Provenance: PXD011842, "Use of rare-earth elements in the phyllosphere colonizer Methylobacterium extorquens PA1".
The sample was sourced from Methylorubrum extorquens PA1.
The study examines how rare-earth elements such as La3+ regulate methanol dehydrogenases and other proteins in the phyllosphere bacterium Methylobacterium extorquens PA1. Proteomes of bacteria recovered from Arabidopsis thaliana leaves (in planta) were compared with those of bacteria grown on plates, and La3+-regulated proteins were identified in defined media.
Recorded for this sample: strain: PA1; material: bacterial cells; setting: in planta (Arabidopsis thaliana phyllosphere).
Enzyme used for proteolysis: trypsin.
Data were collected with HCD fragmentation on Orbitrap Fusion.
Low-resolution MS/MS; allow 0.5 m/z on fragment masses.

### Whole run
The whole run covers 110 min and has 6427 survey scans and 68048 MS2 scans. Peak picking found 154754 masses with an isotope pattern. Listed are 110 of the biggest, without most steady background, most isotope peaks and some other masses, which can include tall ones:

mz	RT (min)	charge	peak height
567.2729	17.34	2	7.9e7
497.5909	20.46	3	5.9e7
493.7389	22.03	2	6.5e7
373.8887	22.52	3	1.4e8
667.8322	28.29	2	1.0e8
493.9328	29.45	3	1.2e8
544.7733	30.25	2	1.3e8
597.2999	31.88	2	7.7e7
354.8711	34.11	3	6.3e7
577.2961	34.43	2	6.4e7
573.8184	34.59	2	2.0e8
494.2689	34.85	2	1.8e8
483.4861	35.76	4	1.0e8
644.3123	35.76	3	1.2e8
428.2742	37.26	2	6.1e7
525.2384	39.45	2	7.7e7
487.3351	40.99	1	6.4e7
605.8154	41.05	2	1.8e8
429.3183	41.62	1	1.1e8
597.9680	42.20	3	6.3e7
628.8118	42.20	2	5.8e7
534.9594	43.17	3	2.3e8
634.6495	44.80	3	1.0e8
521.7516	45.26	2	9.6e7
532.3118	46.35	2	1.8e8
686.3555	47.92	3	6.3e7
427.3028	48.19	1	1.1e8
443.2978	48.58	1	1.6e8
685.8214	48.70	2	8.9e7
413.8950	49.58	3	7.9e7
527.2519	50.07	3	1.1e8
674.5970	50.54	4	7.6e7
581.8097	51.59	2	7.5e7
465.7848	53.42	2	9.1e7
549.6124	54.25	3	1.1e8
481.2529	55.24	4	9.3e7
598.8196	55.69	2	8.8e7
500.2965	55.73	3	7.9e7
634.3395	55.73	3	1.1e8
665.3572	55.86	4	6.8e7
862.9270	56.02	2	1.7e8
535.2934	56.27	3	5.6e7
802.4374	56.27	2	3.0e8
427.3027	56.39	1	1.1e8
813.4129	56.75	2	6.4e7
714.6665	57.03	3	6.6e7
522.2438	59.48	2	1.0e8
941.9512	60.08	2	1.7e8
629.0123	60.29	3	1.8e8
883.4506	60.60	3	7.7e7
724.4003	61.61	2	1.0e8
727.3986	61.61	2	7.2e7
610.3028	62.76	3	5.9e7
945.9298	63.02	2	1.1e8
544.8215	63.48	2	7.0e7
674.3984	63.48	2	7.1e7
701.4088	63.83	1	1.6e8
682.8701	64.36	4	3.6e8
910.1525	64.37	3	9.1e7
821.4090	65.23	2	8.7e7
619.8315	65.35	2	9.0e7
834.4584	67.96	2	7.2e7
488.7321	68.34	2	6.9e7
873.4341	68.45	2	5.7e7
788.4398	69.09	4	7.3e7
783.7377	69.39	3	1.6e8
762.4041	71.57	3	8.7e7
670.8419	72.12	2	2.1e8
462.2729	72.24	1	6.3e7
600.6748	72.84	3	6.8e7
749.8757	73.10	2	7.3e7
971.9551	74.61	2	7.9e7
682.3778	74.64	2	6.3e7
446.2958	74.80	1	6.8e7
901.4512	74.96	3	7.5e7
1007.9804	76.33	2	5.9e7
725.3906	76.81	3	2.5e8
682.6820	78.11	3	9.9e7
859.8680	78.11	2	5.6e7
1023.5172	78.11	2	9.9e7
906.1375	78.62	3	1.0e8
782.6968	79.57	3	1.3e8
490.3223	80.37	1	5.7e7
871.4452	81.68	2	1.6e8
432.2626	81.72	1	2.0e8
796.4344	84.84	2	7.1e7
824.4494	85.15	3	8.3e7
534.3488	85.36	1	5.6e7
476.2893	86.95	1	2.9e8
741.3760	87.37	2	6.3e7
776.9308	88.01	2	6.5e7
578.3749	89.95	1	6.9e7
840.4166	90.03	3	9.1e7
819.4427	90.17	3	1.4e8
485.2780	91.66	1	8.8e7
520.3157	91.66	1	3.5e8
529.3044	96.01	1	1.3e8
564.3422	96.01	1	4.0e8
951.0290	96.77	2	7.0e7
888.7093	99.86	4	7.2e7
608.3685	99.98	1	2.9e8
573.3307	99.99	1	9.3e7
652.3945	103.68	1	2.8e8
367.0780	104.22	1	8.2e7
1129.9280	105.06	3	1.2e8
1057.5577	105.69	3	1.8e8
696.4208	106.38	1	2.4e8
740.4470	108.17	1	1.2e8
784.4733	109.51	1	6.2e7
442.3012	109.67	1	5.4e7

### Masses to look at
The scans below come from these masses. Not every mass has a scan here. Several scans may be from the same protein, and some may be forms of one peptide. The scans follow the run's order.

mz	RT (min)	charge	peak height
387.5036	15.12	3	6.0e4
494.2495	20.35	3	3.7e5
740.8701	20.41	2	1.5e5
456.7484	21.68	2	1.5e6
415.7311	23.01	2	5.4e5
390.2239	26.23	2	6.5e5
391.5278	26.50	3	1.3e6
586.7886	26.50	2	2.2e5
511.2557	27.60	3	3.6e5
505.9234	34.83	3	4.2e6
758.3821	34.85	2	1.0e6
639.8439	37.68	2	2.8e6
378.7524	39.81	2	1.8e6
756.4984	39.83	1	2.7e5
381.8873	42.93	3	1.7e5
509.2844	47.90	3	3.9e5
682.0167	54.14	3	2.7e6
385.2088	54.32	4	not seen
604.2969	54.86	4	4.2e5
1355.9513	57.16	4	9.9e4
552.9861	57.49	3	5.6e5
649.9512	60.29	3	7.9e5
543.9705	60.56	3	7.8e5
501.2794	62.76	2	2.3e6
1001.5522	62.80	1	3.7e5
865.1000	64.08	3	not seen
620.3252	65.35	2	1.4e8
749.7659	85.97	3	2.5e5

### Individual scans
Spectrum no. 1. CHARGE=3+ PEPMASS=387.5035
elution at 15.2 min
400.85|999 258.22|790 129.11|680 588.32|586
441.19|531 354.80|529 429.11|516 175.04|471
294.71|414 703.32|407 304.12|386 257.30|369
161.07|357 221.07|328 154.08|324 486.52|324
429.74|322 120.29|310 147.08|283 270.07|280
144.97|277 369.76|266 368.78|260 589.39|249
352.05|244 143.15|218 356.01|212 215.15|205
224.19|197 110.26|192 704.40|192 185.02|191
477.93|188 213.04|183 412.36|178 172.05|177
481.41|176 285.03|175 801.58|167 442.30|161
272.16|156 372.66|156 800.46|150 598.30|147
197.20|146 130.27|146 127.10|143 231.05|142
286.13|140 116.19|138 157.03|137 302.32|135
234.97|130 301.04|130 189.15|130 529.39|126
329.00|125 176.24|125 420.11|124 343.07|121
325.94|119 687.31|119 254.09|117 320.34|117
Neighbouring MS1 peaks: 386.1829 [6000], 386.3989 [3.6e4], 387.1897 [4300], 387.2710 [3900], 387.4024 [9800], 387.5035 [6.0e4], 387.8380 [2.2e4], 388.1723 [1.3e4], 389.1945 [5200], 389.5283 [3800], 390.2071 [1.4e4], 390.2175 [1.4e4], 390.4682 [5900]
Proposed sequence: TSN(+0.98)GPDFHER
Confidence in the match: 80%
Identified fragments: y6^2+ (400.85) | y4 (588.32) | y3 (441.19) | b8^2+ or y7^2+ (429.11) | y1 (175.04) | y4^2+ (294.71) | y5 (703.32) | y2 or b3 (304.12) | a2 (161.07) | y3^2+ or b5-H2O^2+ (221.07) | y8^2+ (486.52) | y4 isotope (589.39) | y5 isotope (704.40) | y3 isotope (442.30) | y6 (800.46) | b2 (189.15) | b4-H2O (343.07)

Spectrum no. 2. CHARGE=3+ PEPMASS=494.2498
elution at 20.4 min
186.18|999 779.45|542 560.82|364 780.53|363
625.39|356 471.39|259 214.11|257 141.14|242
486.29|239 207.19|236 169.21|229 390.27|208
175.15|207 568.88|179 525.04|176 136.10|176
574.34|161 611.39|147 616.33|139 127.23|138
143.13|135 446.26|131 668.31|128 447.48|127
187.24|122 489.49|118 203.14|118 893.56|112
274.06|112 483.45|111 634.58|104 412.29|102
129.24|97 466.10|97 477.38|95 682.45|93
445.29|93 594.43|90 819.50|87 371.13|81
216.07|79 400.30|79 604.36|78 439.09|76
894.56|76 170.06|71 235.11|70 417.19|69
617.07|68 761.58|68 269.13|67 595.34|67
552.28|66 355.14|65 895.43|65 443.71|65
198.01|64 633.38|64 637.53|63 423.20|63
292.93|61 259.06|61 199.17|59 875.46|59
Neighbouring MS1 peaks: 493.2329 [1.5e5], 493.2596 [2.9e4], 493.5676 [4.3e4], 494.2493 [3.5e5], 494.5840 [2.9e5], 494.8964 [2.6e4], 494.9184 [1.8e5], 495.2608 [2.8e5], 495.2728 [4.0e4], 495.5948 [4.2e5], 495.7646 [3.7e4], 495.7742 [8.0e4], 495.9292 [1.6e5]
Proposed sequence: NVMAATNPAQAGAHK
Confidence in the match: 99%
Identified fragments: a2 (186.18) | y8 (779.45) | y13-H2O^2+ (625.39) | b2 (214.11) | y8^2+ (390.27) | y12^2+ (568.88) | y6 (611.39) | b14^2+ (668.31) | y9 (893.56) | y5 (483.45) | y13^2+ (634.58) | y4 (412.29) | y7 (682.45) | b8^2+ (400.30) | y9 isotope (894.56) | y3 (355.14)

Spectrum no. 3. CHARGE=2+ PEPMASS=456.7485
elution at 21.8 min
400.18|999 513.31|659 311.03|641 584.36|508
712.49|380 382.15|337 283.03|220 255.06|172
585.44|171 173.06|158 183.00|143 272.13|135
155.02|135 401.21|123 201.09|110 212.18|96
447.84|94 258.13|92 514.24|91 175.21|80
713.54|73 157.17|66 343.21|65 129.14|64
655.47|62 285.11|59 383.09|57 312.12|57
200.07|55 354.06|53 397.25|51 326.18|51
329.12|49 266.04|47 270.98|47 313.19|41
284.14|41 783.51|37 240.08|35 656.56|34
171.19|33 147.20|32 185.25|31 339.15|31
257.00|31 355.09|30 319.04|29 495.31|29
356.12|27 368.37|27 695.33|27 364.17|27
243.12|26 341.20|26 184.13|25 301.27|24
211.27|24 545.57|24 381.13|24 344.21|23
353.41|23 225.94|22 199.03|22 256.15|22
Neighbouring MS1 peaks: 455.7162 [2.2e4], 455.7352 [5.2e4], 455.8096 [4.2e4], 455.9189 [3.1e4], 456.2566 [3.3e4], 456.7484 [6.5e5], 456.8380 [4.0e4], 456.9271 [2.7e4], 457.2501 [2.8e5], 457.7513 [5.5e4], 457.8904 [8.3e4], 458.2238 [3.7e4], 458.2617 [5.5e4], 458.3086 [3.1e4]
Proposed sequence: EAGAALGAPR
Confidence in the match: 99%
Identified fragments: b5 or y4 (400.18) | y5 (513.31) | y6 (584.36) | y8 (712.49) | b5-H2O or y4-H2O (382.15) | y2-NH3 (255.06) | y6 isotope (585.44) | a2 (173.06) | b2-H2O (183.00) | y2 (272.13) | b2 (201.09) | precursor-H2O^2+ (447.84) | b3 (258.13) | y5 isotope (514.24) | y1 (175.21) | y8 isotope (713.54) | y1-H2O (157.17) | y3 (343.21) | y7 (655.47) | y3-NH3 (326.18) | b4 (329.12) | y9 (783.51) | b3-H2O (240.08) | y7 isotope (656.56)

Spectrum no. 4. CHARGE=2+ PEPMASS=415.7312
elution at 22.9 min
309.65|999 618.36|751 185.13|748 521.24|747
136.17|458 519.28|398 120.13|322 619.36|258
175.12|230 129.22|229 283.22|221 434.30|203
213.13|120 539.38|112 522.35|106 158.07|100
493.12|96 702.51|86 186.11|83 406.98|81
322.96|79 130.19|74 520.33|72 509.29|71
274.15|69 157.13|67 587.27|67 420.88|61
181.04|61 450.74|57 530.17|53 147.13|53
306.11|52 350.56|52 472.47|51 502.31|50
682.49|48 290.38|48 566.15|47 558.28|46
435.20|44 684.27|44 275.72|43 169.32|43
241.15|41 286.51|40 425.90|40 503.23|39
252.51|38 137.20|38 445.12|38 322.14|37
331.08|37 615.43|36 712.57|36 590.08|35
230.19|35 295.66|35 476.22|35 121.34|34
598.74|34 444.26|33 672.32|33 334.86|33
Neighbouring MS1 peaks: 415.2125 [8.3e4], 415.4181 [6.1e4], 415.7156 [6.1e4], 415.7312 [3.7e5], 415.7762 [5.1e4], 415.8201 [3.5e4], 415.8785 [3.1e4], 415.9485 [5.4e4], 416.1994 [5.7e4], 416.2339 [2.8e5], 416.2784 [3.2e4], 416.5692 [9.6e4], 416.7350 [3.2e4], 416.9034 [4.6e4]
Proposed sequence: LVPSQMR
Confidence in the match: 90%
Identified fragments: y5^2+ (309.65) | y5 (618.36) | a2 (185.13) | y4 (521.24) | y5 isotope (619.36) | y1 (175.12) | y3 (434.30) | b2 (213.13) | y4 isotope (522.35) | y1-NH3 (158.07) | precursor-H2O^2+ (406.98) | y1-H2O (157.13) | y2 (306.11) | y3 isotope (435.20)

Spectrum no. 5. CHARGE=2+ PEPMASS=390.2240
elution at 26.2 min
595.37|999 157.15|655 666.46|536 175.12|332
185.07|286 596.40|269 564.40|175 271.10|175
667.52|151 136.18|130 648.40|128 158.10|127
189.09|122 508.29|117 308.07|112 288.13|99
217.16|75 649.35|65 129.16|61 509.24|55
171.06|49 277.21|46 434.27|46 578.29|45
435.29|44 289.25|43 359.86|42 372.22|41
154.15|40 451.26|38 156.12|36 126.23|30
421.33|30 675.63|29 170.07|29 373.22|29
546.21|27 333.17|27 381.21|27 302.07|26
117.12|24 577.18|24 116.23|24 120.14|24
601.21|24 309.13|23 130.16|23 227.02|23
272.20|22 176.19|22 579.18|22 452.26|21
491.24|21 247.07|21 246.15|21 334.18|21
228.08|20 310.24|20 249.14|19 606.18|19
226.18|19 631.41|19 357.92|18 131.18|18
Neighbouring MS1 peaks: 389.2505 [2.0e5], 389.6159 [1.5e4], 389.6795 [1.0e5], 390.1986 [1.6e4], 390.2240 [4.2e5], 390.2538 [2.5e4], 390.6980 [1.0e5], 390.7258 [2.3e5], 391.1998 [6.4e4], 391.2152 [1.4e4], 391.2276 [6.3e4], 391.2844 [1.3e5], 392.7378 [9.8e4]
Proposed sequence: IASGYLR
Confidence in the match: 98%
Identified fragments: y5 (595.37) | a2 (157.15) | y6 (666.46) | y1 (175.12) | b2 (185.07) | y5 isotope (596.40) | y2-NH3 (271.10) | y6 isotope (667.52) | Imm-Y (136.18) | y6-H2O (648.40) | y4 (508.29) | y2 (288.13) | y3-NH3 (434.27) | y5-NH3 (578.29) | y3 (451.26) | y5-NH3 isotope (579.18) | y4-NH3 (491.24)

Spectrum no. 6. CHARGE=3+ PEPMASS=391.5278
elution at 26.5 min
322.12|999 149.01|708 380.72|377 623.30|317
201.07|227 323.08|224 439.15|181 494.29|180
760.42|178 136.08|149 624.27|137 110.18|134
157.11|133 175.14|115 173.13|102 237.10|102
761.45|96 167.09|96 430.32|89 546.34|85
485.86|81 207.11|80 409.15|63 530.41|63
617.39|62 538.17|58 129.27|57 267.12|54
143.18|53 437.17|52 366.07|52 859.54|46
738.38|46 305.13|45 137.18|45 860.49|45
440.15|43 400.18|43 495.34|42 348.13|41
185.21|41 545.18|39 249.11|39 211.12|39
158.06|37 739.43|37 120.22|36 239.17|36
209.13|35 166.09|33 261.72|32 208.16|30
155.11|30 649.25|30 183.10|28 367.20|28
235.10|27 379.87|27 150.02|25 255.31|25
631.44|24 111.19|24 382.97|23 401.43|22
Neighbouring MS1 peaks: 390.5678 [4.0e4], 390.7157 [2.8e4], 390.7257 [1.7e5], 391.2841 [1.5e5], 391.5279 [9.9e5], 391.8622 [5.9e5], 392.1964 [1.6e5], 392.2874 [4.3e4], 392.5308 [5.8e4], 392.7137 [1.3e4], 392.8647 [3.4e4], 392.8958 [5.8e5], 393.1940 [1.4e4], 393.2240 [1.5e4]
Proposed sequence: IAEVHEGDFR
Confidence in the match: 99%
Identified fragments: y2 (322.12) | y6^2+ (380.72) | y5 (623.30) | y4 (494.29) | y6 (760.42) | y5 isotope (624.27) | Imm-H (110.18) | a2 or y1-H2O (157.11) | y1 (175.14) | y6 isotope (761.45) | b2-H2O (167.09) | y7^2+ (430.32) | y8-H2O^2+ (485.86) | b4^2+ (207.11) | y9^2+ (530.41) | y3 (437.17) | y7 (859.54) | y4 isotope (495.34) | b2 (185.21) | Imm-F (120.22)

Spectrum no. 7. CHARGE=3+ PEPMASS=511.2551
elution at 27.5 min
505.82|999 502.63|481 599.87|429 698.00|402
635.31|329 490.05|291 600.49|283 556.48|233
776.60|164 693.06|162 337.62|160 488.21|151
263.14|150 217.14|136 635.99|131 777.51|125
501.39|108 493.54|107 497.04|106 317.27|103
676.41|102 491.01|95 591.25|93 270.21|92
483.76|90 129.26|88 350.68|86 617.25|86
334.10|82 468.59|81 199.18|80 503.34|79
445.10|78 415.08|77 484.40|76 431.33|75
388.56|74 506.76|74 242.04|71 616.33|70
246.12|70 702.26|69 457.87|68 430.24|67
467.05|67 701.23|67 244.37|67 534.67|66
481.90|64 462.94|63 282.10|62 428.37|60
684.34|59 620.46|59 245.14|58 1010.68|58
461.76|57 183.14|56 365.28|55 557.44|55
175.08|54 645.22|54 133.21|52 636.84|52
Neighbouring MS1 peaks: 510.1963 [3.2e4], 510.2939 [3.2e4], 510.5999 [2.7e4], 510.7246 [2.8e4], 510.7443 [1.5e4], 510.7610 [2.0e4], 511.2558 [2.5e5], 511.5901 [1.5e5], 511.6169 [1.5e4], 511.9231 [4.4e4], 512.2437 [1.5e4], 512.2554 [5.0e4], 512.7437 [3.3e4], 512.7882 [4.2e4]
Proposed sequence: M(+15.99)DASTPLATAERPR
Confidence in the match: 99%
Identified fragments: y9^2+ (505.82) | y11^2+ (599.87) | y12^2+ (635.31) | y10^2+ (556.48) | y13^2+ (693.06) | y9^3+ (337.62) | b10^2+ (488.21) | b2 (263.14) | b3 (334.10) | y3 (428.37) | y9 (1010.68) | y1 (175.08)

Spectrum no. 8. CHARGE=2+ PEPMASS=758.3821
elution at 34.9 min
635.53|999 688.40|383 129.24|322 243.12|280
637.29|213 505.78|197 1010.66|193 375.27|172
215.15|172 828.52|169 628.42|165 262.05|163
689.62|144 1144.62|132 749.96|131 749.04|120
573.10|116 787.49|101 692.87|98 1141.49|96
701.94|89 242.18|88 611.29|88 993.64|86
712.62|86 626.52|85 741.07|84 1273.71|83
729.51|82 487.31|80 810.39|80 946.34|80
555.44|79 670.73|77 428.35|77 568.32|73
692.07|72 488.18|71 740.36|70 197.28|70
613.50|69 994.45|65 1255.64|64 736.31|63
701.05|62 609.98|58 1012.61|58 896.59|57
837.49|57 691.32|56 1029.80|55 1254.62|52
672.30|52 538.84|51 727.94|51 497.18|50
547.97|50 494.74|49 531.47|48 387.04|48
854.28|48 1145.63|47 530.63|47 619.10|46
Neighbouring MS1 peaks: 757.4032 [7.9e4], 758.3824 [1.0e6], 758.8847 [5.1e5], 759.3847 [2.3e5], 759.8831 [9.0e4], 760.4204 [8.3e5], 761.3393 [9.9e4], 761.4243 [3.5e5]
Compared with scan 7, this peptide measures about 15.99 Da lighter. Shared peaks include that scan's y3, y9, y9^2+, y12^2+ and y13^2+.
Proposed sequence: MDASTPLATAERPR
Confidence in the match: 90%
Identified fragments: y12^2+ (635.53) | a7 (688.40) | y9^2+ (505.78) | y9 (1010.66) | y5 (628.42) | b8 (787.49) | y13^2+ (692.87) | y5-NH3 (611.29) | y9-NH3 (993.64) | y12-H2O^2+ (626.52) | y6 (729.51) | y3 (428.35) | y9-NH3 isotope (994.45) | y8-NH3 (896.59) | b4-H2O (387.04)

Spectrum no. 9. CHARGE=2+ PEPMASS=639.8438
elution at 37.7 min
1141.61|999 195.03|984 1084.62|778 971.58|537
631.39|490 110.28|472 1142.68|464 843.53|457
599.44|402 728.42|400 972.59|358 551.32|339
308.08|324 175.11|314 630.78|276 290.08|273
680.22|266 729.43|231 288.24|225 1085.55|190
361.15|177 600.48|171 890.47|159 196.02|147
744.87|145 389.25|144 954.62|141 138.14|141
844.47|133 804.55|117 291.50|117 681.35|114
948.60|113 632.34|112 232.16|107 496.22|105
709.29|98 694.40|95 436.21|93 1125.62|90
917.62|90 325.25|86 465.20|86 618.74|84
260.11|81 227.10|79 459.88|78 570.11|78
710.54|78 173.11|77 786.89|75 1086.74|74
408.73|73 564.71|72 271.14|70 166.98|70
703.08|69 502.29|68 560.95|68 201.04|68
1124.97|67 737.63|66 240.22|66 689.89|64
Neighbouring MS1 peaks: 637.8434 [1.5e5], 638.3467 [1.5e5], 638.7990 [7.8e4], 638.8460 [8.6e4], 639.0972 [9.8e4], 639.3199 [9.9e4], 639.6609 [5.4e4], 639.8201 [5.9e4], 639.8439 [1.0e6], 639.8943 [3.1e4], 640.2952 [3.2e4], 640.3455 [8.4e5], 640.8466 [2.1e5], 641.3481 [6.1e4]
Proposed sequence: HGLQDEPITIR
Confidence in the match: 99%
Identified fragments: y10 (1141.61) | b2 (195.03) | y9 (1084.62) | y8 (971.58) | y10 isotope (1142.68) | y7 (843.53) | y5 (599.44) | y6 (728.42) | y8 isotope (972.59) | b5 (551.32) | b3 (308.08) | y1 (175.11) | precursor-H2O^2+ (630.78) | b3-H2O (290.08) | b6 (680.22) | y6 isotope (729.43) | y2 (288.24) | y9 isotope (1085.55) | y5 isotope (600.48) | b8 (890.47) | y3 (389.25) | y7 isotope (844.47) | b6 isotope (681.35) | b9^2+ (496.22) | b4 (436.21) | y2-NH3 (271.14) | a2 (166.98) | y4 (502.29)

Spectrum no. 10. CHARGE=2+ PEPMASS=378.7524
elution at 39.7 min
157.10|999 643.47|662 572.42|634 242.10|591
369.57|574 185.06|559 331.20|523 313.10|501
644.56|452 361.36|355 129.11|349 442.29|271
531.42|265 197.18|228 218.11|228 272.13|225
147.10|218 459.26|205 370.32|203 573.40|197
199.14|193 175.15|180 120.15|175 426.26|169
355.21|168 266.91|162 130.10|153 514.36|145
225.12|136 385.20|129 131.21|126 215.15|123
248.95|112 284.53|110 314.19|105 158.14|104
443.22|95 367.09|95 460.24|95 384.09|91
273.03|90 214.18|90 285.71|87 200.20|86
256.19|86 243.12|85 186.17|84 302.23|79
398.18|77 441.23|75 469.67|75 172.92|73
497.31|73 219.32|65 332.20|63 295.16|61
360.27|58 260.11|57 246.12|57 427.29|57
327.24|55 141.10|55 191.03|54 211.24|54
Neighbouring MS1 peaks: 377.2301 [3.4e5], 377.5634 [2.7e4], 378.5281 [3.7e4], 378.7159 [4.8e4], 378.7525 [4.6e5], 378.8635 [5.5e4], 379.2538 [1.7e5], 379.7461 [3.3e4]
Proposed sequence: IALQLAK
Confidence in the match: 95%
Identified fragments: a2 (157.10) | y6 (643.47) | y5 (572.42) | precursor-H2O^2+ (369.57) | b2 (185.06) | y3 (331.20) | y1-H2O (129.11) | y4-NH3 (442.29) | y2 (218.11) | y1 (147.10) | y4 (459.26) | y5 isotope (573.40) | b4 (426.26) | y4-NH3 isotope (443.22) | y4-H2O (441.23) | b4 isotope (427.29)

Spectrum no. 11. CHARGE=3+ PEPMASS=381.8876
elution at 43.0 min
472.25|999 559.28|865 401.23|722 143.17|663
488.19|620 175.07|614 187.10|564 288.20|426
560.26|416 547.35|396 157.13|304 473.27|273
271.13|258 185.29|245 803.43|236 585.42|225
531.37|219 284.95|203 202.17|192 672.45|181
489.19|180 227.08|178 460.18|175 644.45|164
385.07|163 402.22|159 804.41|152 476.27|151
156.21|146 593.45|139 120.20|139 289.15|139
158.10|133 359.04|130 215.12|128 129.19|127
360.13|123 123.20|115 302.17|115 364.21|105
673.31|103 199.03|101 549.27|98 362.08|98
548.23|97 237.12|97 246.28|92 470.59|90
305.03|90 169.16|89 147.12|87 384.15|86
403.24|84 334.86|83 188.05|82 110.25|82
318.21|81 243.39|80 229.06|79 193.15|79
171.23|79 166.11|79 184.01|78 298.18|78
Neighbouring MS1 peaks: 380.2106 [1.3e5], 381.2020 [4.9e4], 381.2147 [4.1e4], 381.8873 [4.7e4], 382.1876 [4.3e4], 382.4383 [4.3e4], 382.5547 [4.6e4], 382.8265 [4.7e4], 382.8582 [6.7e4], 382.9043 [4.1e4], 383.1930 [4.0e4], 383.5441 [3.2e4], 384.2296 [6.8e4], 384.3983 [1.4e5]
Proposed sequence: SRDEALALLR
Confidence in the match: 99%
Identified fragments: y4 (472.25) | b5 (559.28) | y3 (401.23) | b4 (488.19) | y1 (175.07) | y2 (288.20) | b5 isotope (560.26) | y1-H2O (157.13) | y4 isotope (473.27) | y2-NH3 or b5-H2O^2+ (271.13) | y5 (585.42) | b4 isotope (489.19) | b2-NH3 (227.08) | a4 (460.18) | y3 isotope (402.22) | b9-H2O^2+ (476.27)

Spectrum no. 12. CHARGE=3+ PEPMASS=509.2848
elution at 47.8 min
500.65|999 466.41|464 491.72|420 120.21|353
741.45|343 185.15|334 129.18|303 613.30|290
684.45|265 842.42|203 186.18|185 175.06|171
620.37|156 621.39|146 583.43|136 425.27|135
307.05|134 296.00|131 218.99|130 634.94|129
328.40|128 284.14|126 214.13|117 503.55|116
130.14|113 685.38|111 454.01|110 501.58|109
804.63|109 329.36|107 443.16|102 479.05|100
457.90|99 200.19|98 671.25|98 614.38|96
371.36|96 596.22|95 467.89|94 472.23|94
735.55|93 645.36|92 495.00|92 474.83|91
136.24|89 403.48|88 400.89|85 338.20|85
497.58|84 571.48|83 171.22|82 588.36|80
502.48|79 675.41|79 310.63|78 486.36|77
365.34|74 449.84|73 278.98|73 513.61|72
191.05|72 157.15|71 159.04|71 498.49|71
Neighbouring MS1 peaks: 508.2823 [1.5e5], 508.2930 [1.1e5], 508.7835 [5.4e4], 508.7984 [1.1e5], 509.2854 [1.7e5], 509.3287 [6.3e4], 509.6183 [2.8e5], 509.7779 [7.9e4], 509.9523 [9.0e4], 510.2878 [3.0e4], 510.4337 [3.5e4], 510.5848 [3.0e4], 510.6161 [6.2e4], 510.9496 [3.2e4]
Proposed sequence: LKEIVTTGAFQYR
Confidence in the match: 99%
Identified fragments: y3 (466.41) | Imm-F (120.21) | y6 (741.45) | y4 (613.30) | y5 or b6 (684.45) | y7 or b8 (842.42) | y1 (175.06) | b5 (583.43) | a2 (214.13) | precursor-H2O^3+ (503.55) | y4 isotope (614.38) | y6^2+ or b3 (371.36) | y8^2+ (472.23) | Imm-Y (136.24) | y2 (338.20) | y1-H2O (157.15)

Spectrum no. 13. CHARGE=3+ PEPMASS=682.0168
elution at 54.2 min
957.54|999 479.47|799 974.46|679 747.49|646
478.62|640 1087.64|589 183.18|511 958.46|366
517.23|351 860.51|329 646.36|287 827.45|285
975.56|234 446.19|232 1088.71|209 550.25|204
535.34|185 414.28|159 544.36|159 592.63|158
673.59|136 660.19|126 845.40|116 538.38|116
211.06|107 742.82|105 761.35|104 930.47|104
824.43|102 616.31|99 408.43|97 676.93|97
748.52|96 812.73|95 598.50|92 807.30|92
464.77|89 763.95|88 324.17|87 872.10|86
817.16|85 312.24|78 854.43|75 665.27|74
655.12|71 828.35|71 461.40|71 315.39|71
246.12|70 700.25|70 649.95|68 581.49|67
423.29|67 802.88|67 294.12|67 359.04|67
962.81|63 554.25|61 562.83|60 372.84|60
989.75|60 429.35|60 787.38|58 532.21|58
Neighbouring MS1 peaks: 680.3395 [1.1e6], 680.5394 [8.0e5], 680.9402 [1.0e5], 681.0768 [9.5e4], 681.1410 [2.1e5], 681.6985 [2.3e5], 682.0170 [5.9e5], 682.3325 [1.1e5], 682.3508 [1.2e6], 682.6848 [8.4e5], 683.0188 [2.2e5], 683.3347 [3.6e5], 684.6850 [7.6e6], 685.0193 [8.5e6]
Proposed sequence: RYETPPTELPITEAEAAR
Confidence in the match: 99%
Identified fragments: y9 (957.54) | y9^2+ (479.47) | b8 (974.46) | y7 (747.49) | b9 (1087.64) | y9 isotope (958.46) | y5 (517.23) | y8 (860.51) | y6 (646.36) | b7-H2O (827.45) | b8 isotope (975.56) | y4 (446.19) | b9 isotope (1088.71) | b4 (550.25) | b9-H2O^2+ (535.34) | b9^2+ (544.36) | b7 (845.40) | y7 isotope (748.52) | y2 (246.12) | b7^2+ (423.29) | b6^2+ (372.84) | b4-H2O (532.21)

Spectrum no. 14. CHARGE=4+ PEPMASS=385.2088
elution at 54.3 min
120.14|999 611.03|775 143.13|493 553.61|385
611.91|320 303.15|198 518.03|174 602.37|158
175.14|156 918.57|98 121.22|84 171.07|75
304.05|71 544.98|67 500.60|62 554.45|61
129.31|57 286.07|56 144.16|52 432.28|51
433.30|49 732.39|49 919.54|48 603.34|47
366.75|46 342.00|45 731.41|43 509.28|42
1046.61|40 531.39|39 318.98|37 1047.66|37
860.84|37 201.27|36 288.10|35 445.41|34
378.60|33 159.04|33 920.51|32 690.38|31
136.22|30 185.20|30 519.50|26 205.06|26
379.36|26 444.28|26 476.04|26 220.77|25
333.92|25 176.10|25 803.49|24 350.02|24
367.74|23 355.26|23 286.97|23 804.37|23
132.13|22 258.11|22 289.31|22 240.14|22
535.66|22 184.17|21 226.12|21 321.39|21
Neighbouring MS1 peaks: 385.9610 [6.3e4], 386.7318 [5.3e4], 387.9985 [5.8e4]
Proposed sequence: FGLDAFRAEVEKR
Confidence in the match: 99%
Identified fragments: Imm-F (120.14) | y10^2+ (611.03) | y9^2+ (553.61) | y2 (303.15) | y8^2+ (518.03) | y1 (175.14) | y3 (432.28) | y6 (731.41) | y4 (531.39) | b2 (205.06) | y7^2+ (444.28)

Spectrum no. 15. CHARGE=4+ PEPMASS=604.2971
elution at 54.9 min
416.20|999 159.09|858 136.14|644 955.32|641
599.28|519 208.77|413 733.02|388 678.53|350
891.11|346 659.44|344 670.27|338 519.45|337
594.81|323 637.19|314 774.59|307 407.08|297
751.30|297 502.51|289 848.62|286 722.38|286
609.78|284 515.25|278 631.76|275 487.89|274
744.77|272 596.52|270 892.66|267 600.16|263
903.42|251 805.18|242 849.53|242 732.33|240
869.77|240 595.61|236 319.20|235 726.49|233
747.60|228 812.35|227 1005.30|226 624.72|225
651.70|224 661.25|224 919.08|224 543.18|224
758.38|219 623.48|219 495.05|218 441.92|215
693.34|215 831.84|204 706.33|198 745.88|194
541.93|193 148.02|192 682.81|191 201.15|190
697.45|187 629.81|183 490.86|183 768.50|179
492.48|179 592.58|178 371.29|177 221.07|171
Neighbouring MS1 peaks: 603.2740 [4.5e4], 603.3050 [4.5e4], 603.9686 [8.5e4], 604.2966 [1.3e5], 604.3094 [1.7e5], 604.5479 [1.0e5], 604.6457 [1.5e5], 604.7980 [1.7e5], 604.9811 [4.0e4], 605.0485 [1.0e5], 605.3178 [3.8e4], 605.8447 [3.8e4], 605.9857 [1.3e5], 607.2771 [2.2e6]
Proposed sequence: YGWVEGDDGRHHLTLYVPSGR
Confidence in the match: 99%
Identified fragments: y4 (416.20) | Imm-W (159.09) | Imm-Y (136.14) | y17^2+ (955.32) | y4^2+ (208.77) | y6 (678.53) | y18^3+ (670.27) | y17^3+ or b11^2+ (637.19) | b3 (407.08) | y20^3+ (751.30) | y5 (515.25) | y19^3+ (732.33) | y3 (319.20) | b14^2+ (812.35) | b2 (221.07)

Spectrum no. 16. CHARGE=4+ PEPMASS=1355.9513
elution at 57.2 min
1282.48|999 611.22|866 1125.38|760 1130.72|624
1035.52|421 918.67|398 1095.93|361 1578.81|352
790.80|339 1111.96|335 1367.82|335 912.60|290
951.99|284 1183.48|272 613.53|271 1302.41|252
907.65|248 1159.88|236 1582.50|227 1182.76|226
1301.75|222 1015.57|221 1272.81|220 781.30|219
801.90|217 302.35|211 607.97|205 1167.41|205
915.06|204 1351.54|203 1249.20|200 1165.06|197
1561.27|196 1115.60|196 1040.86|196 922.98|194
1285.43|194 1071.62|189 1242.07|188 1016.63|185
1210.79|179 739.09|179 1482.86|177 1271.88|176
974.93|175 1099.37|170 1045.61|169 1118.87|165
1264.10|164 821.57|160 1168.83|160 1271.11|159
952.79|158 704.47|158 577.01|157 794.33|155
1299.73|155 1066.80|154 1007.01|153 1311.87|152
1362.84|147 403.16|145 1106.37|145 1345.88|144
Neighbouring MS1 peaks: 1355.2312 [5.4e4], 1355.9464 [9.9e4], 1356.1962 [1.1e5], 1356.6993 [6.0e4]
Proposed sequence: no confident match

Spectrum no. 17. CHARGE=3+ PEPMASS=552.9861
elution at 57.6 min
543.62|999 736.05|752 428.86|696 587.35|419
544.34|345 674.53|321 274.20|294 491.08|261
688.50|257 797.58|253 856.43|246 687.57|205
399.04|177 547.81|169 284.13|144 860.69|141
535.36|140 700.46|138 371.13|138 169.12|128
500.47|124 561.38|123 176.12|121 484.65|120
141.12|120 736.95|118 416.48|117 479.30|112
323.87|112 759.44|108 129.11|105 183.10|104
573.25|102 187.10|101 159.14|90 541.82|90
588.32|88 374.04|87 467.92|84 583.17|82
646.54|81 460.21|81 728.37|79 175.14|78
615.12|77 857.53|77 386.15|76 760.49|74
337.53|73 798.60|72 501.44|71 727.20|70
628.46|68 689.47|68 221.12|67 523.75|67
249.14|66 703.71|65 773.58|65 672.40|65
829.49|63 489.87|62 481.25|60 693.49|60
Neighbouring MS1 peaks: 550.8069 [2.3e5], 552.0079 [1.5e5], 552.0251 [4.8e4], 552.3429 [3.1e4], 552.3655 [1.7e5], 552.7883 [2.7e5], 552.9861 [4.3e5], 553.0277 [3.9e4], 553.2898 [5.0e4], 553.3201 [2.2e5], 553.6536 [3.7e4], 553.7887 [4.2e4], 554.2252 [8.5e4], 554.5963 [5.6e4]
Proposed sequence: ADPPRPILPLSEPVR
Confidence in the match: 99%
Identified fragments: y13^2+ (736.05) | y5 (587.35) | y2 (274.20) | y7 (797.58) | y12^2+ (687.57) | b3 (284.13) | b8 (860.69) | y6 (700.46) | y3 (371.13) | b2-H2O (169.12) | y4 (500.47) | b9^2+ (479.30) | b2 (187.10) | a2 (159.14) | y5 isotope (588.32) | y1 (175.14) | y7 isotope (798.60)

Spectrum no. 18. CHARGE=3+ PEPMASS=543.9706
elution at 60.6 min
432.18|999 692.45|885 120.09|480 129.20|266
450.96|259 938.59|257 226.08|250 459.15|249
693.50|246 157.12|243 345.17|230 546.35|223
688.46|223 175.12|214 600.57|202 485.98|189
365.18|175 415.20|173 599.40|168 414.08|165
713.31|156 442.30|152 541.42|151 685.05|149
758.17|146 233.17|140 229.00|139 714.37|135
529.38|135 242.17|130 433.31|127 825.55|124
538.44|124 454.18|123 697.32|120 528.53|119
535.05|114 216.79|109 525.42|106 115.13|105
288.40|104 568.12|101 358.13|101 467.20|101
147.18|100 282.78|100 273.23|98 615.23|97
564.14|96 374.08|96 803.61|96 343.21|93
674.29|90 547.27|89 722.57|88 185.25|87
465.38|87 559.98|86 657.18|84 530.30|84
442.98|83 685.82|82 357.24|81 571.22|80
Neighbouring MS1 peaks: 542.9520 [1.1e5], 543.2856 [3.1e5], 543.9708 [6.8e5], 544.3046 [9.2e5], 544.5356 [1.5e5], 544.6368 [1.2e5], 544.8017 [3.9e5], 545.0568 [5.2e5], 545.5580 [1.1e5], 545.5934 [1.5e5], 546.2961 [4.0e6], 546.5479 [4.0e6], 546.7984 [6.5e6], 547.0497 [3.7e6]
Proposed sequence: IKDIEGGPQFLSGLR
Confidence in the match: 99%
Identified fragments: y4 (432.18) | y6 (692.45) | Imm-F (120.09) | b9 (938.59) | y6 isotope (693.50) | y1-H2O (157.12) | y3 (345.17) | y1 (175.12) | y4-NH3 (415.20) | b5 (599.40) | b7 (713.31) | b2 (242.17) | y4 isotope (433.31) | y4^2+ (216.79) | b3 or b7^2+ (357.24)

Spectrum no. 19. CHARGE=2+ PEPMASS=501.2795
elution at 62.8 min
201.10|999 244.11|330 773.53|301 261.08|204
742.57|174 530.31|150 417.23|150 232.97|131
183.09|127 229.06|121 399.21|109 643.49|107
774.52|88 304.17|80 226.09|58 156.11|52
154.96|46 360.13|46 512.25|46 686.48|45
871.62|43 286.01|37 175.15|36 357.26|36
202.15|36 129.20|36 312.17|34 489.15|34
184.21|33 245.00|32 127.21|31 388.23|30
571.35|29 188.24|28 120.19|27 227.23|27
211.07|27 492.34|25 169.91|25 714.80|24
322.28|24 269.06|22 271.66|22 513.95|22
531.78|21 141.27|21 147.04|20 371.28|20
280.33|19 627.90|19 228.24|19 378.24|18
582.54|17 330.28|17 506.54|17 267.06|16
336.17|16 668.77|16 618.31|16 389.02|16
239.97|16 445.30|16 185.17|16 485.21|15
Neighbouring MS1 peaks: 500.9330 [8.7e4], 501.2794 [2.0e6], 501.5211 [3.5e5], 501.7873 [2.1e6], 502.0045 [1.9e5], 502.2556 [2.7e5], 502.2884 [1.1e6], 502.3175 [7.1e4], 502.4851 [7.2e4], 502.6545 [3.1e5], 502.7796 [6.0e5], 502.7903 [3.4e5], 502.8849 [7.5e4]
Proposed sequence: DISDTLLPK
Confidence in the match: 99%
Identified fragments: a2 (201.10) | y2 (244.11) | y7 (773.53) | b2 (229.06) | y7 isotope (774.52) | y2-H2O (226.09) | y6 (686.48) | y3 (357.26) | y1-H2O (129.20) | y5 (571.35) | b2-H2O (211.07) | precursor-H2O^2+ (492.34) | y1 (147.04)

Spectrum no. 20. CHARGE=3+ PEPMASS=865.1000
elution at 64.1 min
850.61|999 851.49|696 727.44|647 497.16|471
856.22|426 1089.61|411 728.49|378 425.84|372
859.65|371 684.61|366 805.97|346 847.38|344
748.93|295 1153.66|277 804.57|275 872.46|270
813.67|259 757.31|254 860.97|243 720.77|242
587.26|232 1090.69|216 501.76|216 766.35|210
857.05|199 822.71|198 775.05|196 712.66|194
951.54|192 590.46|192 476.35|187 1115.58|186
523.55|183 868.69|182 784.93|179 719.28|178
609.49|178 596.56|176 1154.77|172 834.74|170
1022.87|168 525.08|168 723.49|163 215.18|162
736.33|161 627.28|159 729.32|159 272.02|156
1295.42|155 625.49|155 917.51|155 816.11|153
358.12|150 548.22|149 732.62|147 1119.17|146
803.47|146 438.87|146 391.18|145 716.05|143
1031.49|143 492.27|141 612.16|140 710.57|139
Proposed sequence: RGPLTAMPDTLC(+57.02)TDLTPQQPQPR
Confidence in the match: 90%
Identified fragments: y7 (850.61) | y7 isotope (851.49) | b7 (727.44) | y4 (497.16) | b7 isotope (728.49) | y7^2+ (425.84) | b11 (1153.66) | b16^2+ (872.46) | y12^2+ (720.77) | y8 (951.54) | y10^2+ (590.46) | y8^2+ (476.35) | b6 (596.56) | b11 isotope (1154.77) | y6-NH3 (736.33) | y2 (272.02) | y5 (625.49)

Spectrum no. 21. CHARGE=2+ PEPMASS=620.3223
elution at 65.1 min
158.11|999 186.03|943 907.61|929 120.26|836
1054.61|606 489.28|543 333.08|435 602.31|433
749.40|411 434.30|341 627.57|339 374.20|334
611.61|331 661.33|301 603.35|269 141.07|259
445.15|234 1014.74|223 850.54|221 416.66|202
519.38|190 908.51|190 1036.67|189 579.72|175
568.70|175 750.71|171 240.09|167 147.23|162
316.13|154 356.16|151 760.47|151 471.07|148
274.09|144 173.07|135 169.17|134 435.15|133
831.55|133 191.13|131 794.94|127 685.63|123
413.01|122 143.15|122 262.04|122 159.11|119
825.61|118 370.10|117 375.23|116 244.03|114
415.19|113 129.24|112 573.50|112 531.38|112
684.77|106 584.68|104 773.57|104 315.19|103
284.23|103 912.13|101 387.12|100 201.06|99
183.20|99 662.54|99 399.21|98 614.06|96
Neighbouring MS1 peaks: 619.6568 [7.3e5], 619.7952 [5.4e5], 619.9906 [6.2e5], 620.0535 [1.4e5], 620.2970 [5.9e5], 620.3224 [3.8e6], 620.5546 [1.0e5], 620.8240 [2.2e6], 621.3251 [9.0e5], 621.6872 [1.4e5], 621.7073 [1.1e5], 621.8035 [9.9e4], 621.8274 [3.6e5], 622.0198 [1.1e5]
Proposed sequence: unassigned

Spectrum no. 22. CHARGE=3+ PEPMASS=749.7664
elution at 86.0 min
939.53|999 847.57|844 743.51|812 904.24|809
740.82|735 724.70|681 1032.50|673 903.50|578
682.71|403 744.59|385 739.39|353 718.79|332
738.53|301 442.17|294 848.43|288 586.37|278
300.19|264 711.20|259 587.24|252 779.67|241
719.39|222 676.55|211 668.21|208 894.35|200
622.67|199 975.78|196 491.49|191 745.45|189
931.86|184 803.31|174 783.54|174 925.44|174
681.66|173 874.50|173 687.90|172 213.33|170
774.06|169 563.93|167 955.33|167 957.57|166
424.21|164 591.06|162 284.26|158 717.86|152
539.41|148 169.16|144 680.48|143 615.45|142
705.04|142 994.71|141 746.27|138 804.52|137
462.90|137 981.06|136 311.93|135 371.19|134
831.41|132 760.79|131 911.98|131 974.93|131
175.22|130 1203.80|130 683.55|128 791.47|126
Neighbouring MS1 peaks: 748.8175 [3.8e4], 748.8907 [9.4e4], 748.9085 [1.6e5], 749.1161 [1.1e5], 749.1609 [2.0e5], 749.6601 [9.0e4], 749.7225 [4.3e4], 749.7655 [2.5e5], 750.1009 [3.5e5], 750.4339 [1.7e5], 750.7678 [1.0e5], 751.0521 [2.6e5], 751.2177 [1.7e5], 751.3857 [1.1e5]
Proposed sequence: ALDAALEEAGGRVPVIVGIGALR
Confidence in the match: 90%
Identified fragments: y19^2+ (939.53) | y21^2+ (1032.50) | y18^2+ (903.50) | y14^2+ (682.71) | b5 (442.17) | y6 (586.37) | b3 (300.19) | b5-H2O (424.21) | y15^2+ (717.86) | y10 (994.71) | b4 (371.19) | b17^2+ (831.41) | y20^2+ (974.93) | y1 (175.22)

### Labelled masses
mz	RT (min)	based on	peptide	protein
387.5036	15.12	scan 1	TSN(+0.98)GPDFHER (uncertain)	cysI, if the peptide is right
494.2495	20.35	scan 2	NVMAATNPAQAGAHK	cysI
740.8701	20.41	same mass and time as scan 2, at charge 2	NVMAATNPAQAGAHK	cysI
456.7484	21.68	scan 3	EAGAALGAPR	pstA
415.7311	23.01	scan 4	LVPSQMR	pstA
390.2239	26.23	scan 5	IASGYLR	cysI
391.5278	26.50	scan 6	IAEVHEGDFR	cysI
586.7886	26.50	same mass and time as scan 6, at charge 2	IAEVHEGDFR	cysI
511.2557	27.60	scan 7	M(+15.99)DASTPLATAERPR	pstA
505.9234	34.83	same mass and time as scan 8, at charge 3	MDASTPLATAERPR	pstA
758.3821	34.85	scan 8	MDASTPLATAERPR	pstA
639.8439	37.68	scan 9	HGLQDEPITIR	cysI
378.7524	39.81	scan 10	IALQLAK	cysI
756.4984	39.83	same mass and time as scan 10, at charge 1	IALQLAK	cysI
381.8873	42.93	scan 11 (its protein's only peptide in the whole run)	SRDEALALLR	DUF2937 family protein (A0AAX3WPV4) (rests on one peptide)
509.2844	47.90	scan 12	LKEIVTTGAFQYR	Phosphomannomutase/phosphoglucomutase (A0A1S1P4B7)
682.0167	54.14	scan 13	RYETPPTELPITEAEAAR	cysI
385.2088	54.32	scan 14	FGLDAFRAEVEKR	cysI
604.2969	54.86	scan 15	YGWVEGDDGRHHLTLYVPSGR	cysI
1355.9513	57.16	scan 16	unlabelled	-
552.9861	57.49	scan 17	ADPPRPILPLSEPVR	Dihydrodipicolinate synthase family protein (A0AAX3WGX8)
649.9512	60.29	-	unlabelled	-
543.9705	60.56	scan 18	IKDIEGGPQFLSGLR	cysI
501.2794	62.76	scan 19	DISDTLLPK	cysI
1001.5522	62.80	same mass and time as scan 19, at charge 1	DISDTLLPK	cysI
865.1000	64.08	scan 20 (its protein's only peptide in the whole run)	RGPLTAMPDTLC(+57.02)TDLTPQQPQPR	Uncharacterized protein (A0AAX3WFT8) (rests on one peptide)
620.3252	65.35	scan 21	unlabelled	-
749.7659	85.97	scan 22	ALDAALEEAGGRVPVIVGIGALR	Dihydrodipicolinate synthase family protein (A0AAX3WGX8)

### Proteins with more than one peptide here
- Scans 2, 5, 6, 9, 10, 13, 14, 15, 18 and 19: 10 peptides of Sulfite reductase [NADPH] hemoprotein beta-component (cysI, A9W4X6, Methylorubrum extorquens). These scans cover residues 24-41, 53-59, 183-213, 348-360, 380-415, 417-426 and 500-510 of its 612 residues. Scan 1 may belong here too.
- Scans 3, 4, 7 and 8: 3 peptides of Phosphate transport system permease protein PstA (pstA, A0AAX3WGJ9, Methylorubrum extorquens). These scans cover residues 1-14 and 178-194 of its 297 residues.
- Scans 17 and 22: 2 peptides of Dihydrodipicolinate synthase family protein (KEC54_03790, A0AAX3WGX8, Methylorubrum extorquens). These scans cover residues 61-83 and 270-284 of its 297 residues.